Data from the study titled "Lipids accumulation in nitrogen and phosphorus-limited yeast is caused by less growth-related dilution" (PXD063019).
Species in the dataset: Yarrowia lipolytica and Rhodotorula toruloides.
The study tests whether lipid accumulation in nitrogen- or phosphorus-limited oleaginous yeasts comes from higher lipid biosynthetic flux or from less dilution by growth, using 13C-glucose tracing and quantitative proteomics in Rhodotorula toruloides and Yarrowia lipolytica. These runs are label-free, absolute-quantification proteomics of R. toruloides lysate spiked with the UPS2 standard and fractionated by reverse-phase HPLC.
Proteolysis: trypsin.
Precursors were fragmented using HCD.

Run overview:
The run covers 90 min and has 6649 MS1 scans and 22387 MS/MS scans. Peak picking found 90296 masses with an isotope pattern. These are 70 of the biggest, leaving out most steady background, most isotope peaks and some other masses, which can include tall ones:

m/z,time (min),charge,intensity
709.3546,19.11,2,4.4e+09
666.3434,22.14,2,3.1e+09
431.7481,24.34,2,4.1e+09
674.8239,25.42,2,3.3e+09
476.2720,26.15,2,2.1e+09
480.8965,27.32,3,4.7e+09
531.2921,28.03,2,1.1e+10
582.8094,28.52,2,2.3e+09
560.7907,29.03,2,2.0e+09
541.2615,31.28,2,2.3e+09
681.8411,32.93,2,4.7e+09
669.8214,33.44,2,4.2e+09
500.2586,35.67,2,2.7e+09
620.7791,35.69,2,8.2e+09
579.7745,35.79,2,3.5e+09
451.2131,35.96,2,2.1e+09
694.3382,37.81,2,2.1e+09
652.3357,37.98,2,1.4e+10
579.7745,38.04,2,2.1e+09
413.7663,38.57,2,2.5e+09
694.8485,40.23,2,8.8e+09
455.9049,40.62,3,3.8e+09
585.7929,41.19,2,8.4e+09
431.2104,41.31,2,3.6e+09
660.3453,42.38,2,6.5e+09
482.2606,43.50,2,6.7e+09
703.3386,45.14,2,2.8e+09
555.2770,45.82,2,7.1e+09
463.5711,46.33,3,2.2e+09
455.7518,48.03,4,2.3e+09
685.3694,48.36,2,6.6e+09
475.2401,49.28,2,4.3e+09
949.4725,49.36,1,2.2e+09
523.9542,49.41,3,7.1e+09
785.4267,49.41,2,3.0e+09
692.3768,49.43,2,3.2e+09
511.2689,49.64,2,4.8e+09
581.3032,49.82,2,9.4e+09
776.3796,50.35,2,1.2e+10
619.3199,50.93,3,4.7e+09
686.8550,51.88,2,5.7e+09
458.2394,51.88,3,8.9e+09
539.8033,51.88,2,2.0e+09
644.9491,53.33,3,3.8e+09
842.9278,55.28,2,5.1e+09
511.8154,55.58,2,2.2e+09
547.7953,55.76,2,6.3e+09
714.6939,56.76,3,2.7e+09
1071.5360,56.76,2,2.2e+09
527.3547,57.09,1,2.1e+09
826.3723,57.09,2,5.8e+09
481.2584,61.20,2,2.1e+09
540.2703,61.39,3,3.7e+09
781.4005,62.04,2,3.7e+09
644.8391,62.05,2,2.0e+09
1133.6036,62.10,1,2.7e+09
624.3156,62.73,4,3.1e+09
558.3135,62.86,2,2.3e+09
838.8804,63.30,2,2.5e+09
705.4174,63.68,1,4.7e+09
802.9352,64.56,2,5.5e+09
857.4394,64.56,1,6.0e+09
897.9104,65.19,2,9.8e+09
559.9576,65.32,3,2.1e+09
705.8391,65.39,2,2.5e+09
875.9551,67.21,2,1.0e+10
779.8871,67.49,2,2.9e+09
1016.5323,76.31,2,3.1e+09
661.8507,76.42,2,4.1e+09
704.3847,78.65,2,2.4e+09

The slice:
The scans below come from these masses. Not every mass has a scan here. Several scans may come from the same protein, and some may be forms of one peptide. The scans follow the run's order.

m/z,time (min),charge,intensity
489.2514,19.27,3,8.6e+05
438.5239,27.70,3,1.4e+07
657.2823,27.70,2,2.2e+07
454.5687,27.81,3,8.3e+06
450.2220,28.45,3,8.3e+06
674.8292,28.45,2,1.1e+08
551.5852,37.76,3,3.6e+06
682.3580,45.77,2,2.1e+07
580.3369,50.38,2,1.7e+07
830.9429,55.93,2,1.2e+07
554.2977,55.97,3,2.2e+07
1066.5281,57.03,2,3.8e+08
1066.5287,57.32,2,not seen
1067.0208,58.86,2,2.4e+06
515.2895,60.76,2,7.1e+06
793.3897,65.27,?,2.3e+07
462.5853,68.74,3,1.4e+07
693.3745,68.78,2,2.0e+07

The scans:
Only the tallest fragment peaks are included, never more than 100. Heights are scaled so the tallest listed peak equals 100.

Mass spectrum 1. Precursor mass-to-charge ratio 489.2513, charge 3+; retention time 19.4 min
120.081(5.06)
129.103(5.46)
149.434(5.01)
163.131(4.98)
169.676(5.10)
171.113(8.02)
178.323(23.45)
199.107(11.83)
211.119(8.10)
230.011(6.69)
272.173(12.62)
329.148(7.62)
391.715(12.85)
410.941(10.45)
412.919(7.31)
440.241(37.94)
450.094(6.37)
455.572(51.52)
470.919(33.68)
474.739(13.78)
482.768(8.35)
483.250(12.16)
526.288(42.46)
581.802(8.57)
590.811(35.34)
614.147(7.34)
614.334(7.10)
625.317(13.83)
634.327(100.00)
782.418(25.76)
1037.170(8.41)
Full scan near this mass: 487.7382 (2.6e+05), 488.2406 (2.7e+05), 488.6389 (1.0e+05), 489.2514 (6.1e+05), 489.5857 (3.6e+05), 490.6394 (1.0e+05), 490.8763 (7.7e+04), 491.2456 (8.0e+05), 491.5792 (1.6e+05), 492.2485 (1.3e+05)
Putative peptide: TPSESSSAPPRPPR (confidence 90%)
Source protein: Serine/threonine-protein phosphatase 2A activator (AAT19DRAFT_9237, A0A2T0AJJ6)
Peak labels:
171.113 a2
199.107 b2
272.173 y2
455.572 y13+++
482.768 y9++
483.250 prec-H2O+++
526.288 y10++
581.802 y11-H2O++
590.811 y11++
625.317 y12-H2O++
634.327 y12++

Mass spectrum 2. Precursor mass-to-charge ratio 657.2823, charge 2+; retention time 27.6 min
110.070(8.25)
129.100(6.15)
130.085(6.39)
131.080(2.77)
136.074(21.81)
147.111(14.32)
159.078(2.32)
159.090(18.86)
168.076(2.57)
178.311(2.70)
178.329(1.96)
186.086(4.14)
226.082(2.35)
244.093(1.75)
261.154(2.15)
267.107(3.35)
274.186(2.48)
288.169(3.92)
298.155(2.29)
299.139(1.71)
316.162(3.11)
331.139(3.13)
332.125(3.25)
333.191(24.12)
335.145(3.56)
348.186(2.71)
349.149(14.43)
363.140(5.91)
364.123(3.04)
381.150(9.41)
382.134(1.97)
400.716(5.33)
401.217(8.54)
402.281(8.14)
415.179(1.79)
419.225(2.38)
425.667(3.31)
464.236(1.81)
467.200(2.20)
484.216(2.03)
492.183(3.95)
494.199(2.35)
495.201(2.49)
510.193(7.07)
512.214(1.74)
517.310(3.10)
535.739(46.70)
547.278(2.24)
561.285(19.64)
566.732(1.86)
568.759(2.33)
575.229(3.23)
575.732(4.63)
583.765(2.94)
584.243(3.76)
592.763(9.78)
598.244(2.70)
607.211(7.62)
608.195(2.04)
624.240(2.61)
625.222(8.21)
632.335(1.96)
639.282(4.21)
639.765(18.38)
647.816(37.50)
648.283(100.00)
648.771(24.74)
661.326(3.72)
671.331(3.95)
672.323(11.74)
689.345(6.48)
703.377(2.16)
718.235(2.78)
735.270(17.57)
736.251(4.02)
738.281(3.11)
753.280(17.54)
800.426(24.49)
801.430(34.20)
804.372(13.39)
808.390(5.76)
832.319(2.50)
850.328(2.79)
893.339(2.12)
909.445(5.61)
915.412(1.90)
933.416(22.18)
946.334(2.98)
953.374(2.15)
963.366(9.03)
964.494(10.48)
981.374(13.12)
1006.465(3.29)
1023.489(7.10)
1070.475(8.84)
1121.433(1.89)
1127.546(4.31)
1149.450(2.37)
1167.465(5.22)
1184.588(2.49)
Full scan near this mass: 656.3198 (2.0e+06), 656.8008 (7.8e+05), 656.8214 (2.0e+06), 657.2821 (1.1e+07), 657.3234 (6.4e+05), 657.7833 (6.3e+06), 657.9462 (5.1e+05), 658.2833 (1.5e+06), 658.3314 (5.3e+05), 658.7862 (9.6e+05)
Putative peptide: ENHEDQPMWK (confidence 99%)
Source protein: BY PROTMAP: gi|472586158|gb|EMS23686.1| DUF250 domain membrane protein [Rhodosporidium toruloides NP11] gi|647397756|emb|CDR40992.1| RHTO0S05e10528g1_1 [Rhodosporidium toruloides] (FGENESH: predicted gene_12.298, A0A0K3CNN0)
Peak labels:
110.070 imm H
130.085 y1-NH3
147.111 y1
159.090 imm W
226.082 b2-H2O
244.093 b2
267.107 internal HE
316.162 y2-NH3
333.191 y2
363.140 b3-H2O
364.123 b3-NH3
381.150 b3
382.134 internal HED
415.179 internal PMW
425.667 b7++
464.236 y3
492.183 b4-H2O
510.193 b4
535.739 y8++
561.285 y4
575.229 b9-H2O++
583.765 y9-H2O++
584.243 y9-NH3++
592.763 y9++
607.211 b5-H2O
608.195 b5-NH3
625.222 b5
648.283 prec-H2O++
648.771 prec-NH3++
672.323 y5-NH3
689.345 y5
735.270 b6-H2O
736.251 b6-NH3
753.280 b6
804.372 y6
832.319 b7-H2O
850.328 b7
915.412 y7-H2O
933.416 y7
953.374 a8
963.366 b8-H2O
981.374 b8
1070.475 y8
1149.450 b9-H2O
1167.465 b9

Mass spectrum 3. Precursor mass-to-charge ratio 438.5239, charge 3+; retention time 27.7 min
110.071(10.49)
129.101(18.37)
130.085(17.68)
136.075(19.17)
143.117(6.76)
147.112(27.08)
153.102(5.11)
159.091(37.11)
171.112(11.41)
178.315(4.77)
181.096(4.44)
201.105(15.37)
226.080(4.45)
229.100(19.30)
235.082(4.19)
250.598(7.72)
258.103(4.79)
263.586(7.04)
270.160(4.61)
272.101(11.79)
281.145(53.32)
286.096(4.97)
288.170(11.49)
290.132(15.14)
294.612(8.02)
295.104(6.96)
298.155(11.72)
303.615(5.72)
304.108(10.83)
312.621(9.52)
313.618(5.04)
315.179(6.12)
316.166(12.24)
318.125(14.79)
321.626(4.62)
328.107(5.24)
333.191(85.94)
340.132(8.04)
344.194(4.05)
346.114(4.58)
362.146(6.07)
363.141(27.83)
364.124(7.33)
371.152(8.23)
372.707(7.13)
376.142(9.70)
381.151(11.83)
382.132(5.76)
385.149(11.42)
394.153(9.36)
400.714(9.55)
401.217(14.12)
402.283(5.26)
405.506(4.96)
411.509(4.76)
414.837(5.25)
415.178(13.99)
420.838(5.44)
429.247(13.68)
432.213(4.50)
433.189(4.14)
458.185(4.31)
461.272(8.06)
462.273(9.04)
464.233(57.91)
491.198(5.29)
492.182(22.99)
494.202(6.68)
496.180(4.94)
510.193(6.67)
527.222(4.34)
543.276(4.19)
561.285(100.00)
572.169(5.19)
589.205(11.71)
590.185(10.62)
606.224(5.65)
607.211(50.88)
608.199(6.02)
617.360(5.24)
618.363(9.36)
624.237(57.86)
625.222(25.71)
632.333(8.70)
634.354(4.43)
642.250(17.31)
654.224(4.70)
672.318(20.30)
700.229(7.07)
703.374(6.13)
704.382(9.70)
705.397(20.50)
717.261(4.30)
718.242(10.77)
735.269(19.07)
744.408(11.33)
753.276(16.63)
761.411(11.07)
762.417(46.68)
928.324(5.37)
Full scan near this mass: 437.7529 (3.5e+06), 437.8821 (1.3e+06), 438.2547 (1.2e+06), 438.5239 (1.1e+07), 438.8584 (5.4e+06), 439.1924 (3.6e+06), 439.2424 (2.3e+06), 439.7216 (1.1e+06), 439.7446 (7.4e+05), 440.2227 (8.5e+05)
The same neutral mass as scan 2, at another charge and at about the same time. Shared peaks include scan 2's b3, b4, b5, b6, y1, y2, y3 and y4.
Putative peptide: ENHEDQPMWK (confidence 99%)
Source protein: BY PROTMAP: gi|472586158|gb|EMS23686.1| DUF250 domain membrane protein [Rhodosporidium toruloides NP11] gi|647397756|emb|CDR40992.1| RHTO0S05e10528g1_1 [Rhodosporidium toruloides] (FGENESH: predicted gene_12.298, A0A0K3CNN0)
Peak labels:
110.071 imm H
129.101 y1-H2O
130.085 y1-NH3
147.112 y1
159.091 imm W
201.105 internal PM-CO
226.080 b2-H2O
229.100 internal PM
281.145 y4++
290.132 internal MW-CO
304.108 b5-H2O++
315.179 y2-H2O
316.166 y2-NH3
318.125 internal MW
333.191 y2
363.141 b3-H2O
364.124 b3-NH3
381.151 b3
382.132 internal HED
415.178 internal PMW
464.233 y3
492.182 b4-H2O
496.180 internal NHED
510.193 b4
527.222 y8-NH3++
543.276 y4-H2O
561.285 y4
607.211 b5-H2O
608.199 b5-NH3
625.222 b5
672.318 y5-NH3
735.269 b6-H2O
753.276 b6

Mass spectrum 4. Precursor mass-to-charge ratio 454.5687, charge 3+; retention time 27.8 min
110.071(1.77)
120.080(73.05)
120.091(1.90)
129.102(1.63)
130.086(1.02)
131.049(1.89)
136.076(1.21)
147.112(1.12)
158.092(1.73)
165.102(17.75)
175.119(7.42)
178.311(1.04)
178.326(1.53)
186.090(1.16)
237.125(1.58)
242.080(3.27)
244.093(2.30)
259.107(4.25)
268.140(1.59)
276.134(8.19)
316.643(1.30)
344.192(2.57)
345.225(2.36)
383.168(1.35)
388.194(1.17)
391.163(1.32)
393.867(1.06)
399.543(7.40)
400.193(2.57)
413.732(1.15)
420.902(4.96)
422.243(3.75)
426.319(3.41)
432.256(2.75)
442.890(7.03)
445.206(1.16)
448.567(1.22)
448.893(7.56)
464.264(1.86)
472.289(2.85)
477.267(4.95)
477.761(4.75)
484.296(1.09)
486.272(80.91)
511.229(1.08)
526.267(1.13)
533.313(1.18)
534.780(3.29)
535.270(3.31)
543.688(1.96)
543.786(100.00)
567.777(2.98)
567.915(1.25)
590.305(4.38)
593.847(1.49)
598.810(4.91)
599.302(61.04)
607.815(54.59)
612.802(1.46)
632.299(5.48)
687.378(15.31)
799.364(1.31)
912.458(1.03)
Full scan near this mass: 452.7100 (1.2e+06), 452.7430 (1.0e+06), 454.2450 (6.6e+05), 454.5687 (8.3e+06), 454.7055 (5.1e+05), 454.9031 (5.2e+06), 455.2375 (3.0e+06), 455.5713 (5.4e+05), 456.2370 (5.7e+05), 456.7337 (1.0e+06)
Putative peptide: none found

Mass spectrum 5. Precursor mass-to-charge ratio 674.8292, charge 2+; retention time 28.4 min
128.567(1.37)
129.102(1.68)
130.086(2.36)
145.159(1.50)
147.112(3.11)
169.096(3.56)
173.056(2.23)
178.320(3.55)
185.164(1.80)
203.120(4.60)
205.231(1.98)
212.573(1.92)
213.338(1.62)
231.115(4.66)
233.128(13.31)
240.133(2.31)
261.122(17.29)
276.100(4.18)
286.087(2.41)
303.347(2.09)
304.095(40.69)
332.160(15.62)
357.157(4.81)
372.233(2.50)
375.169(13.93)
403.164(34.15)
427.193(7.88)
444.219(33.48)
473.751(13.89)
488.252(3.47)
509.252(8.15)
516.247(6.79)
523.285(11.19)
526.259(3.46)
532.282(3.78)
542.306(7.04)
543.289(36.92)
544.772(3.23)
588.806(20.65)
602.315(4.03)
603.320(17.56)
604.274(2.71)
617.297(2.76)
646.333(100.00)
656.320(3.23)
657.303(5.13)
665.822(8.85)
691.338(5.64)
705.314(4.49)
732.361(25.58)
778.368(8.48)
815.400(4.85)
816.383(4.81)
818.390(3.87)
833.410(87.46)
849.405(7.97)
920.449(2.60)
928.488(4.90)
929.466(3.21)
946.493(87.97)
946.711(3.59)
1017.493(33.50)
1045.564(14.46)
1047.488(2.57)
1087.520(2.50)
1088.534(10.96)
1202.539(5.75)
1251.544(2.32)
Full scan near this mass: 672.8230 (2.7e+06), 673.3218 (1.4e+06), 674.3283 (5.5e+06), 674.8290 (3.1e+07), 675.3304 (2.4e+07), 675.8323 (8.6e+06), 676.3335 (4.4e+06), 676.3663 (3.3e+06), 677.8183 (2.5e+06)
Putative peptide: GDMVITEANRDK (confidence 99%)
Source protein: Armadillo-type fold (FGENESH: predicted gene_17.100, A0A0K3CVP4)
Peak labels:
129.102 y1-H2O
130.086 y1-NH3
147.112 y1
173.056 b2
203.120 internal MV-CO
231.115 internal MV
276.100 a3
286.087 b3-H2O
304.095 b3
375.169 a4
403.164 b4
473.751 y8++
488.252 a5
516.247 b5
523.285 y9++
532.282 y4
588.806 y10++
603.320 y5
617.297 b6
665.822 prec-H2O++
732.361 y6
815.400 y7-H2O
816.383 y7-NH3
833.410 y7
928.488 y8-H2O
929.466 y8-NH3
946.493 y8
1045.564 y9
1087.520 b10
1202.539 b11

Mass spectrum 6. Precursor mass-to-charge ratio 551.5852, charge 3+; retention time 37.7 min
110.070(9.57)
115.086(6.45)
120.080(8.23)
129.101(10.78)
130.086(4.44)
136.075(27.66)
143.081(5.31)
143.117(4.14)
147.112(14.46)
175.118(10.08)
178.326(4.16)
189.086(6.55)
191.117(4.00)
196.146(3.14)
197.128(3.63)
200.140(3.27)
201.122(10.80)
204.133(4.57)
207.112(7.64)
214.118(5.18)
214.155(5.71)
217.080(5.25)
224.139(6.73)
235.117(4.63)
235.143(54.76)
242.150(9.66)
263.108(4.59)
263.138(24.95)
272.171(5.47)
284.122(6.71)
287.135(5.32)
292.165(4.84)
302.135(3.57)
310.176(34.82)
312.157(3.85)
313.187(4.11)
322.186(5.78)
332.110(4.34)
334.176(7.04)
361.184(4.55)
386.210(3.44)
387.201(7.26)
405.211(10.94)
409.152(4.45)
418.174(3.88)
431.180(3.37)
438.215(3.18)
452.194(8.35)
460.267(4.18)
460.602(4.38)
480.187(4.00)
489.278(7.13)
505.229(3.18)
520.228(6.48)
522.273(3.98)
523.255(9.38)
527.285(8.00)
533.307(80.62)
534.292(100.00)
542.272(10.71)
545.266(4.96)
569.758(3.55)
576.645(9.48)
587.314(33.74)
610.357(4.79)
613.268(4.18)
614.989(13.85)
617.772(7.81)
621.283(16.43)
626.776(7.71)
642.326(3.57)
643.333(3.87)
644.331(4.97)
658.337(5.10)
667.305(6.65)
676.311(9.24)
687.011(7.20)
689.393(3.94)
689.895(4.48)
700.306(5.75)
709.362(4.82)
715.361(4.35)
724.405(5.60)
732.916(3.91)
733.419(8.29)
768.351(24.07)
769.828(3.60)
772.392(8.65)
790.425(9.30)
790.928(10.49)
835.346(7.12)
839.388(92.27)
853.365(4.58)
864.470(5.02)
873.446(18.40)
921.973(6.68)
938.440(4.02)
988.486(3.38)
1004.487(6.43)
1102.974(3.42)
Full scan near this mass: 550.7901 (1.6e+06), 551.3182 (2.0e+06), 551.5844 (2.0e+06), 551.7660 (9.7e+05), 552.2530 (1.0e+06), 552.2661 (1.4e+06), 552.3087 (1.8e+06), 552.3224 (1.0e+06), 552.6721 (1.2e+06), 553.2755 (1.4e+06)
Putative peptide: not identified

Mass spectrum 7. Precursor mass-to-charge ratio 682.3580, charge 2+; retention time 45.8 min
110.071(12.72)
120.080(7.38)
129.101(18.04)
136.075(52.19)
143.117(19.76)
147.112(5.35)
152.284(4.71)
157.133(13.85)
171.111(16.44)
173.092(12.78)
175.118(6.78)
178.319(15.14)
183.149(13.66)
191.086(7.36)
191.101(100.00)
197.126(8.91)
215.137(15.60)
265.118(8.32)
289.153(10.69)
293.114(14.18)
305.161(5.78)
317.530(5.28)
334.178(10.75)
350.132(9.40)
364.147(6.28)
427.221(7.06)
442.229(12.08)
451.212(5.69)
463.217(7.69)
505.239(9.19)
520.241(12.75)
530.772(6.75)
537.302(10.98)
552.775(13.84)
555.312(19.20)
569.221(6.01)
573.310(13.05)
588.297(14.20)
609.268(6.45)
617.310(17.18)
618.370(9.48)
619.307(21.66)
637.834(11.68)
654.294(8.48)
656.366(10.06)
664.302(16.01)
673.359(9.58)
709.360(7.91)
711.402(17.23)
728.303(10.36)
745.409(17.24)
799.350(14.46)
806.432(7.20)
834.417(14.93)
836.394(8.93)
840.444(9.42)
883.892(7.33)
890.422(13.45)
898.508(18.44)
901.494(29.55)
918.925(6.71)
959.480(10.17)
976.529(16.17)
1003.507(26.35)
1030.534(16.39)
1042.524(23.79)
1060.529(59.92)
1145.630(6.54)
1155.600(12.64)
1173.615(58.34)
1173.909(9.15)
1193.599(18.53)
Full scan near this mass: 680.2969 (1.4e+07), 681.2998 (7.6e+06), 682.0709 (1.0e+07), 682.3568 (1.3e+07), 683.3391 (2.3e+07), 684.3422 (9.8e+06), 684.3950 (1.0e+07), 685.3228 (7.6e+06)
Putative peptide: VAYEGVKPDTITA (confidence 99%)
Source protein: Glycerol-3-phosphate dehydrogenase [NAD(+)] (FGENESH: predicted gene_2.221, A0A0K3CDD5)
Peak labels:
136.075 imm Y
143.117 a2
171.111 b2
173.092 y2-H2O
191.101 y2
197.126 internal TI-H2O
215.137 internal TI
265.118 internal YE-CO
293.114 internal YE
334.178 b3
350.132 internal YEG
364.147 internal AYE
427.221 internal PDTI
442.229 internal KPDT
463.217 b4
520.241 b5
530.772 b10++
588.297 y11-H2O++
617.310 y6
619.307 b6
637.834 b12++
673.359 prec-H2O++
745.409 y7
901.494 y9
959.480 b9
1030.534 y10
1042.524 b10-H2O
1060.529 b10
1155.600 b11-H2O
1173.615 b11
1193.599 y11

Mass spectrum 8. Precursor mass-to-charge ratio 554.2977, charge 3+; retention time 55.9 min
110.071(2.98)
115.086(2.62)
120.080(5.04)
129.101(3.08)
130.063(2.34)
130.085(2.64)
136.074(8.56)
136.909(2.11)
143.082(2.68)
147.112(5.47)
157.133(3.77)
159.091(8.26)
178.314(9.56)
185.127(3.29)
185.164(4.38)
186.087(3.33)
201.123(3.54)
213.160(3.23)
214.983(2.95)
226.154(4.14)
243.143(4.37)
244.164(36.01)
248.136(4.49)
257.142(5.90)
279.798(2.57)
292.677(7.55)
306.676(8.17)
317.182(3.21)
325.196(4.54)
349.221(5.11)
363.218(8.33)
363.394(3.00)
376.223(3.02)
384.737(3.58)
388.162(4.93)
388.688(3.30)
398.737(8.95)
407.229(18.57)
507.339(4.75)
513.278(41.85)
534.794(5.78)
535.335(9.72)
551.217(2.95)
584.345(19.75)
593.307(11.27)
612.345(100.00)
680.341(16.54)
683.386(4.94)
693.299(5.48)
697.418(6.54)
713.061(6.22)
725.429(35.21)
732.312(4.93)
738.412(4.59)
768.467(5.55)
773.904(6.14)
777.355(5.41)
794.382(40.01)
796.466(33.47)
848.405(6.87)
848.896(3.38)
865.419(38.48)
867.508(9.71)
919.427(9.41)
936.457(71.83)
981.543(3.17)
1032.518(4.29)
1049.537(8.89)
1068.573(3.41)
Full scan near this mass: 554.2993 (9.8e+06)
Putative peptide: ERVQVLAANSWYPK (confidence 98%)
Source protein: Phosphoribosylformylglycinamidine synthase (FGENESH: predicted gene_6.483, A0A0K3CGM3)
Peak labels:
115.086 internal AA-CO
129.101 y1-H2O
130.085 y1-NH3
136.074 imm Y
143.082 internal AA
147.112 y1
157.133 internal LA-CO
159.091 imm W
185.127 internal LA
185.164 internal VL-CO
186.087 internal AN
213.160 internal VL
226.154 y2-H2O
244.164 y2
248.136 b4-H2O++
257.142 b4++
306.676 b5++
363.218 b6++
388.162 internal NSW
388.688 y6-H2O++
398.737 b7++
407.229 y3
513.278 b4
534.794 b10++
593.307 y4
612.345 b5
680.341 y5
725.429 b6
768.467 a7
777.355 y6-NH3
794.382 y6
796.466 b7
865.419 y7
867.508 b8
919.427 y8-NH3
936.457 y8
981.543 b9
1032.518 y9-NH3
1049.537 y9
1068.573 b10

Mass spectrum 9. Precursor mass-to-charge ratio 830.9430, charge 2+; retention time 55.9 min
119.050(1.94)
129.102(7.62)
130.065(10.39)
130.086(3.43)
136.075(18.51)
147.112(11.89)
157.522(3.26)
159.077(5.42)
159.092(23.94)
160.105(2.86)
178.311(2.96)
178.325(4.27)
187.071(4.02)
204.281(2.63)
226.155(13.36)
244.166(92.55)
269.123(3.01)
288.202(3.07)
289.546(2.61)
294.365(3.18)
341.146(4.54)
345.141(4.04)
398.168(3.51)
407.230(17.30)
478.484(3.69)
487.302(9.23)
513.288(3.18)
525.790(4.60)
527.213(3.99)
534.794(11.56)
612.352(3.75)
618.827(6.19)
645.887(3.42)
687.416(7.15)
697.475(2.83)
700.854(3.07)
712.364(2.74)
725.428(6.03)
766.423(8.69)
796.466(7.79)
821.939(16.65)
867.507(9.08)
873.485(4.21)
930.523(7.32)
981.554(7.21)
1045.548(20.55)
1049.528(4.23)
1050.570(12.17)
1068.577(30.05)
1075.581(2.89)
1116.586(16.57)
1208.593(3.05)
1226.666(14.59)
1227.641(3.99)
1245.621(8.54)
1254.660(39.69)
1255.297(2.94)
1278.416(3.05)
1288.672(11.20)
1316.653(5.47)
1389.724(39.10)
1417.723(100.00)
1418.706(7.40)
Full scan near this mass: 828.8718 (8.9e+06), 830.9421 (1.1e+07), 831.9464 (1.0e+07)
The same neutral mass as scan 8, at another charge and at about the same time. Recurring here: that scan's b8, b9, b10, b10++, y1, y2, y3 and y9.
Putative peptide: ERVQVLAANSWYPK (confidence 99%)
Source protein: Phosphoribosylformylglycinamidine synthase (FGENESH: predicted gene_6.483, A0A0K3CGM3)
Peak labels:
129.102 y1-H2O
130.086 y1-NH3
136.075 imm Y
147.112 y1
159.092 imm W
226.155 y2-H2O
244.166 y2
269.123 b2-NH3
407.230 y3
513.288 b4
525.790 b10-H2O++
534.794 b10++
612.352 b5
618.827 b11-H2O++
700.854 b12-NH3++
725.428 b6
766.423 y13++
796.466 b7
821.939 prec-H2O++
867.507 b8
981.554 b9
1049.528 y9
1050.570 b10-H2O
1068.577 b10
1226.666 a11
1254.660 b11
1389.724 a12
1417.723 b12

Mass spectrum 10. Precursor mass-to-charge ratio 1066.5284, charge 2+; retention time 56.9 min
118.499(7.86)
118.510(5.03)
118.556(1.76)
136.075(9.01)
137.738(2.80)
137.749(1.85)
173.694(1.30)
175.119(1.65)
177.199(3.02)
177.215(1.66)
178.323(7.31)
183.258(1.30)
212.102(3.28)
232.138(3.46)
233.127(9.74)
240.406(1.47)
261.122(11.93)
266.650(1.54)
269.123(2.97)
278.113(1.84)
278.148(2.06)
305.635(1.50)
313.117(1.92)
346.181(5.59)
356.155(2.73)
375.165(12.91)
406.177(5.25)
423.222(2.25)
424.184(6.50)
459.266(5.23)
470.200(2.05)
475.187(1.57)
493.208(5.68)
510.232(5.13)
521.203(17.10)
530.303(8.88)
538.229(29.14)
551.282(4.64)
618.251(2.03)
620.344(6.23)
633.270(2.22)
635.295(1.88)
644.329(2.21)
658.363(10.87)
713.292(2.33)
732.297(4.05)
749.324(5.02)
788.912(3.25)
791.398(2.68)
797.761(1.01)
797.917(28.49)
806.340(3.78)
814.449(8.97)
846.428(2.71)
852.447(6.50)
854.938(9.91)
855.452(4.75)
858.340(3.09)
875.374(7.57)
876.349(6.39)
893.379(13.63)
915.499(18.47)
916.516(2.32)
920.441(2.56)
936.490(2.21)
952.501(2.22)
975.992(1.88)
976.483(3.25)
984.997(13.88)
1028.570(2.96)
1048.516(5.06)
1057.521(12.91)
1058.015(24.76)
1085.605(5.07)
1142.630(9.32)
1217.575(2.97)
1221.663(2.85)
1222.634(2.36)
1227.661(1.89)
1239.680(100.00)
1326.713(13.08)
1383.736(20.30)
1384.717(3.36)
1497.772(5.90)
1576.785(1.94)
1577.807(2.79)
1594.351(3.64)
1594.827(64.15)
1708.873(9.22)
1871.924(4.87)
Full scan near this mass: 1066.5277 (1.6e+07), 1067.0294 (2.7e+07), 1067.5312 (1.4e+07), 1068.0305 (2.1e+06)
Putative peptide: YPYNPNGSPGGITGVQALNGR (confidence 99%)
Source protein: Phosphoribosylformylglycinamidine synthase (FGENESH: predicted gene_6.483, A0A0K3CGM3)
Peak labels:
136.075 imm Y
175.119 y1
212.102 internal NP
232.138 y2
233.127 a2
261.122 b2
269.123 internal PNG
278.113 internal YN
346.181 y3
356.155 internal PNGS
375.165 internal PYN
406.177 b3-H2O
424.184 b3
459.266 y4
510.232 a4
521.203 b4-NH3
530.303 y5
538.229 b4
618.251 b5-NH3
620.344 y13++
658.363 y6
732.297 b6-NH3
749.324 b6
788.912 y17-H2O++
797.917 y17++
806.340 b7
814.449 y8
846.428 y18-NH3++
854.938 y18++
875.374 b8-H2O
876.349 b8-NH3
893.379 b8
915.499 y9
975.992 y20-H2O++
976.483 y20-NH3++
984.997 y20++
1028.570 y10
1057.521 prec-H2O++
1058.015 prec-NH3++
1085.605 y11
1142.630 y12
1221.663 y13-H2O
1239.680 y13
1326.713 y14
1383.736 y15
1497.772 y16
1577.807 y17-NH3
1594.827 y17
1708.873 y18
1871.924 y19

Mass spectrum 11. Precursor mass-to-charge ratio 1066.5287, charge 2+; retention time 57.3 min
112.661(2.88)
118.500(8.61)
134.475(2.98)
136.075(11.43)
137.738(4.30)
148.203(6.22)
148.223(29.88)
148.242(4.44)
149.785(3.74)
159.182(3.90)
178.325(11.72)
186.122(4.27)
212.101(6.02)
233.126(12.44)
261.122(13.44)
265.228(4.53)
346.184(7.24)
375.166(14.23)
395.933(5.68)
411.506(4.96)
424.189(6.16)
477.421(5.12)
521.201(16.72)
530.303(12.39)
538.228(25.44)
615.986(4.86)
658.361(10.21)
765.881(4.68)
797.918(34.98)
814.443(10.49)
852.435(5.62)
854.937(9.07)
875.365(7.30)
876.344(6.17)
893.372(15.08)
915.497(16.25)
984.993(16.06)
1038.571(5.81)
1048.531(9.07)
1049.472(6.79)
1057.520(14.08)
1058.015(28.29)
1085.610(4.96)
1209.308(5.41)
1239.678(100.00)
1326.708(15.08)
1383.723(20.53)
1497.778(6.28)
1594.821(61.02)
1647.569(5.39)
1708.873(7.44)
Same precursor as scan 10 and at about the same time. The peaks in common include that scan's y14, y15, y16, y17, y17++, y18, y18++ and y20++.
Putative peptide: YPYNPNGSPGGITGVQALNGR (confidence 99%)
Source protein: Phosphoribosylformylglycinamidine synthase (FGENESH: predicted gene_6.483, A0A0K3CGM3)
Peak labels:
136.075 imm Y
212.101 internal NP
233.126 a2
261.122 b2
346.184 y3
375.166 internal PYN
424.189 b3
521.201 b4-NH3
530.303 y5
538.228 b4
658.361 y6
797.918 y17++
814.443 y8
854.937 y18++
875.365 b8-H2O
876.344 b8-NH3
893.372 b8
915.497 y9
984.993 y20++
1057.520 prec-H2O++
1058.015 prec-NH3++
1085.610 y11
1239.678 y13
1326.708 y14
1383.723 y15
1497.778 y16
1594.821 y17
1708.873 y18

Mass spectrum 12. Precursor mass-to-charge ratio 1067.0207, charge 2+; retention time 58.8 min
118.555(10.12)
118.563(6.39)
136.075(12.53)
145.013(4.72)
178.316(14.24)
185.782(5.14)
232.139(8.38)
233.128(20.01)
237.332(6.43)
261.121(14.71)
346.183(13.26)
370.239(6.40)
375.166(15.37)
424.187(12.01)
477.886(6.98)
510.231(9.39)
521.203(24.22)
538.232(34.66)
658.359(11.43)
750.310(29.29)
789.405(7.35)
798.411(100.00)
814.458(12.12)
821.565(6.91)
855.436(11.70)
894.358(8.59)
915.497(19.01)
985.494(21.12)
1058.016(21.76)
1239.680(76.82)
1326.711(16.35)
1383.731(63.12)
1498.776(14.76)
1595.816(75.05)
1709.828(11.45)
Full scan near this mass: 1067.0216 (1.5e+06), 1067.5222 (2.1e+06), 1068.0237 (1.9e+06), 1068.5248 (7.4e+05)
Against scan 11, the neutral mass is about 0.98 Da heavier. Recurring here: that scan's b4, y3, y6, y8, y9, y13, y14 and y15. Shifted by that mass, divided by the ion's charge: scan 11's b8 to 894.358, y16 to 1498.776, y17 to 1595.816, y17++ to 798.411, y18 to 1709.828.
Putative peptide: YPYNPN(deam)GSPGGITGVQALNGR (confidence 99%)
Source protein: Phosphoribosylformylglycinamidine synthase (FGENESH: predicted gene_6.483, A0A0K3CGM3)
Peak labels:
136.075 imm Y
232.139 y2
233.128 a2
261.121 b2
346.183 y3
375.166 internal PYN
424.187 b3
510.231 a4
521.203 b4-NH3
538.232 b4
658.359 y6
750.310 b6
789.405 y17-H2O++
798.411 y17++
814.458 y8
855.436 y18++
894.358 b8
915.497 y9
985.494 y20++
1058.016 prec-H2O++
1239.680 y13
1326.711 y14
1383.731 y15
1498.776 y16
1595.816 y17
1709.828 y18

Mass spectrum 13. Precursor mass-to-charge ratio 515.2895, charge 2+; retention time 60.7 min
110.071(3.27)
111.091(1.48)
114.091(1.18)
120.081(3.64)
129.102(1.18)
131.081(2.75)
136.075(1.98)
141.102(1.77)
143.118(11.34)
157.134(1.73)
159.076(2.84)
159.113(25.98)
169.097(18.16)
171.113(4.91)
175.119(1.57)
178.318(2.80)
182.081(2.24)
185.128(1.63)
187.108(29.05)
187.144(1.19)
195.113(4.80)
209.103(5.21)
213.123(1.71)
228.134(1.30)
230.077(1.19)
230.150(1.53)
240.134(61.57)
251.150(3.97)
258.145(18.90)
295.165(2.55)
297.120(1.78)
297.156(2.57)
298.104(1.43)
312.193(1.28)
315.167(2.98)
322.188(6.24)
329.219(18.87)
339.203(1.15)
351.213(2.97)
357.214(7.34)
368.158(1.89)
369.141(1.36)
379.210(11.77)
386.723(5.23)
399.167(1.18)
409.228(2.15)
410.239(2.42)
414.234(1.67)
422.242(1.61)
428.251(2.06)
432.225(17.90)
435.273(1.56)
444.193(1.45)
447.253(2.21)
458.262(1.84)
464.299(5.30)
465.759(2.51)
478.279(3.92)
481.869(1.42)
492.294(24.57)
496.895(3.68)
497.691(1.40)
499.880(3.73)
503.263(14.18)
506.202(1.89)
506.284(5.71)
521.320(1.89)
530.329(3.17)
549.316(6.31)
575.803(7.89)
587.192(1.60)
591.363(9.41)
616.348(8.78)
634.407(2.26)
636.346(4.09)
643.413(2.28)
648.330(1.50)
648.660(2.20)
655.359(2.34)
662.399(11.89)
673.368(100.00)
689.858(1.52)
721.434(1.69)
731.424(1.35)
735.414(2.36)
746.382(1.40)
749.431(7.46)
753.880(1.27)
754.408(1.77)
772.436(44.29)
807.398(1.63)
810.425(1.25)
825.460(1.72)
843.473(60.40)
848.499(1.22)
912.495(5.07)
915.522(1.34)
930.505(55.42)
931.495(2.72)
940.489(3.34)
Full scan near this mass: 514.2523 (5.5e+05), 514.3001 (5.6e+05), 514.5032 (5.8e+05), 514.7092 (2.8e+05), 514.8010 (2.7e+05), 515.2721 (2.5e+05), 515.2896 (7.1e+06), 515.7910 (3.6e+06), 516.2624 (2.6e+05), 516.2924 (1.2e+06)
Putative peptide: VSAVGLAHLY (confidence 99%)
Source protein: Armadillo-type fold (FGENESH: predicted gene_17.100, A0A0K3CVP4)
Peak labels:
110.071 imm H
131.081 internal SA-CO
136.075 imm Y
143.118 internal AV-CO
157.134 internal LA-CO
159.076 internal SA
159.113 a2
169.097 b2-H2O
171.113 internal AV
182.081 y1
185.128 internal LA
187.108 b2
209.103 internal AH
228.134 internal AVG
230.150 a3
240.134 b3-H2O
251.150 internal HL
258.145 b3
295.165 y2
315.167 internal SAVG
322.188 internal LAH
329.219 a4
339.203 b4-H2O
357.214 b4
379.210 internal GLAH
386.723 y7++
414.234 b5
422.242 y8++
432.225 y3
435.273 internal LAHL
465.759 y9++
503.263 y4
506.284 prec-H2O++
616.348 y5
673.368 y6
735.414 b8
772.436 y7
843.473 y8
848.499 b9
912.495 y9-H2O
930.505 y9

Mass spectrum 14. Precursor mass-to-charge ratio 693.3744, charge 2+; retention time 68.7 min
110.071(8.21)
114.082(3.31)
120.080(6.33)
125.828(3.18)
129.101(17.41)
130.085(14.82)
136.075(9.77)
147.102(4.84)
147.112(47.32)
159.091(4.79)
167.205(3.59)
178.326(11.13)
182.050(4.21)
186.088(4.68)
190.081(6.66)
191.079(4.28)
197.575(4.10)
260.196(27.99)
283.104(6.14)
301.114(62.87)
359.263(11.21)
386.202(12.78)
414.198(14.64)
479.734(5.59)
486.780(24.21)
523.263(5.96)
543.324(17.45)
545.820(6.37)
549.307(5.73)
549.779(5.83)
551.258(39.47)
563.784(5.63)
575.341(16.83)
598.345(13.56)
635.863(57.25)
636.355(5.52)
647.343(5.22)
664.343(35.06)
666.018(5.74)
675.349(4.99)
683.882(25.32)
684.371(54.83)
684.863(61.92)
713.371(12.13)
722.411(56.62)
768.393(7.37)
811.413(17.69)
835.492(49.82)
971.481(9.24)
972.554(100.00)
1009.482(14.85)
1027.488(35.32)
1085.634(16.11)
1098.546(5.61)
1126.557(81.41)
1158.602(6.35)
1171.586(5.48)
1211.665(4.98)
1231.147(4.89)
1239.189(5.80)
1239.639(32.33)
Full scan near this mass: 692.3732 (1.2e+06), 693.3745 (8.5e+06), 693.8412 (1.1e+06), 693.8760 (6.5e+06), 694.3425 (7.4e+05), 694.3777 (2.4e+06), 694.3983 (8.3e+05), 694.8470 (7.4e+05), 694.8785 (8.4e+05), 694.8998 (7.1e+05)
Putative peptide: DGQIHIFSEVIK (confidence 99%)
Source protein: Glycerol-3-phosphate dehydrogenase [NAD(+)] (FGENESH: predicted gene_2.221, A0A0K3CDD5)
Peak labels:
110.071 imm H
120.080 imm F
129.101 y1-H2O
130.085 y1-NH3
147.112 y1
186.088 internal GQ
260.196 y2
283.104 b3-H2O
301.114 b3
359.263 y3
386.202 a4
414.198 b4
486.780 y8++
523.263 a5
543.324 y9++
551.258 b5
563.784 b10++
575.341 y5
598.345 y10-H2O++
635.863 y11++
664.343 b6
684.371 prec-H2O++
684.863 prec-NH3++
722.411 y6
811.413 b7
835.492 y7
972.554 y8
1009.482 b9-H2O
1027.488 b9
1085.634 y9
1126.557 b10
1239.639 b11

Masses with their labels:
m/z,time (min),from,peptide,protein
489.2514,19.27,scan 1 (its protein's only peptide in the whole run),TPSESSSAPPRPPR,Serine/threonine-protein phosphatase 2A activator (A0A2T0AJJ6) (rests on one peptide)
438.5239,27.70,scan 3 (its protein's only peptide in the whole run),ENHEDQPMWK,BY PROTMAP: gi|472586158|gb|EMS23686.1| DUF250 domain membrane protein [Rhodosporidium toruloides NP11] gi|647397756|emb|CDR40992.1| RHTO0S05e10528g1_1 [Rhodosporidium toruloides] (A0A0K3CNN0) (rests on one peptide)
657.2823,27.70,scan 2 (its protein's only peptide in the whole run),ENHEDQPMWK,BY PROTMAP: gi|472586158|gb|EMS23686.1| DUF250 domain membrane protein [Rhodosporidium toruloides NP11] gi|647397756|emb|CDR40992.1| RHTO0S05e10528g1_1 [Rhodosporidium toruloides] (A0A0K3CNN0) (rests on one peptide)
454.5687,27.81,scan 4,unlabelled,-
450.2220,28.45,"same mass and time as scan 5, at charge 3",GDMVITEANRDK,Armadillo-type fold (A0A0K3CVP4)
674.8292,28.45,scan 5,GDMVITEANRDK,Armadillo-type fold (A0A0K3CVP4)
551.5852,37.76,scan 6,unlabelled,-
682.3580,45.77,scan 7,VAYEGVKPDTITA,Glycerol-3-phosphate dehydrogenase [NAD(+)] (A0A0K3CDD5)
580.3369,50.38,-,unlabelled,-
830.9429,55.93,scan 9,ERVQVLAANSWYPK,Phosphoribosylformylglycinamidine synthase (A0A0K3CGM3)
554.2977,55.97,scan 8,ERVQVLAANSWYPK,Phosphoribosylformylglycinamidine synthase (A0A0K3CGM3)
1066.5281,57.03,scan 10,YPYNPNGSPGGITGVQALNGR,Phosphoribosylformylglycinamidine synthase (A0A0K3CGM3)
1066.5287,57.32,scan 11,YPYNPNGSPGGITGVQALNGR,Phosphoribosylformylglycinamidine synthase (A0A0K3CGM3)
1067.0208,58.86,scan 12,YPYNPN(deam)GSPGGITGVQALNGR,Phosphoribosylformylglycinamidine synthase (A0A0K3CGM3)
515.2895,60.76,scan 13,VSAVGLAHLY,Armadillo-type fold (A0A0K3CVP4)
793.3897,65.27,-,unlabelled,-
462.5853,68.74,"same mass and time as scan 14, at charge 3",DGQIHIFSEVIK,Glycerol-3-phosphate dehydrogenase [NAD(+)] (A0A0K3CDD5)
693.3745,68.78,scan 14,DGQIHIFSEVIK,Glycerol-3-phosphate dehydrogenase [NAD(+)] (A0A0K3CDD5)

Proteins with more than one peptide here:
- Scans 5 and 13: 2 peptides of Armadillo-type fold (FGENESH: predicted gene_17.100, A0A0K3CVP4). These scans cover residues 866-875 and 891-902 of its 1058 residues.
- Scans 7 and 14: 2 peptides of Glycerol-3-phosphate dehydrogenase [NAD(+)] (FGENESH: predicted gene_2.221, A0A0K3CDD5). These scans cover residues 135-146 and 337-349 of its 351 residues.
- Scans 8, 9, 10, 11 and 12: 2 peptides of Phosphoribosylformylglycinamidine synthase (FGENESH: predicted gene_6.483, A0A0K3CGM3). These scans cover residues 1304-1324 and 1333-1346 of its 1370 residues.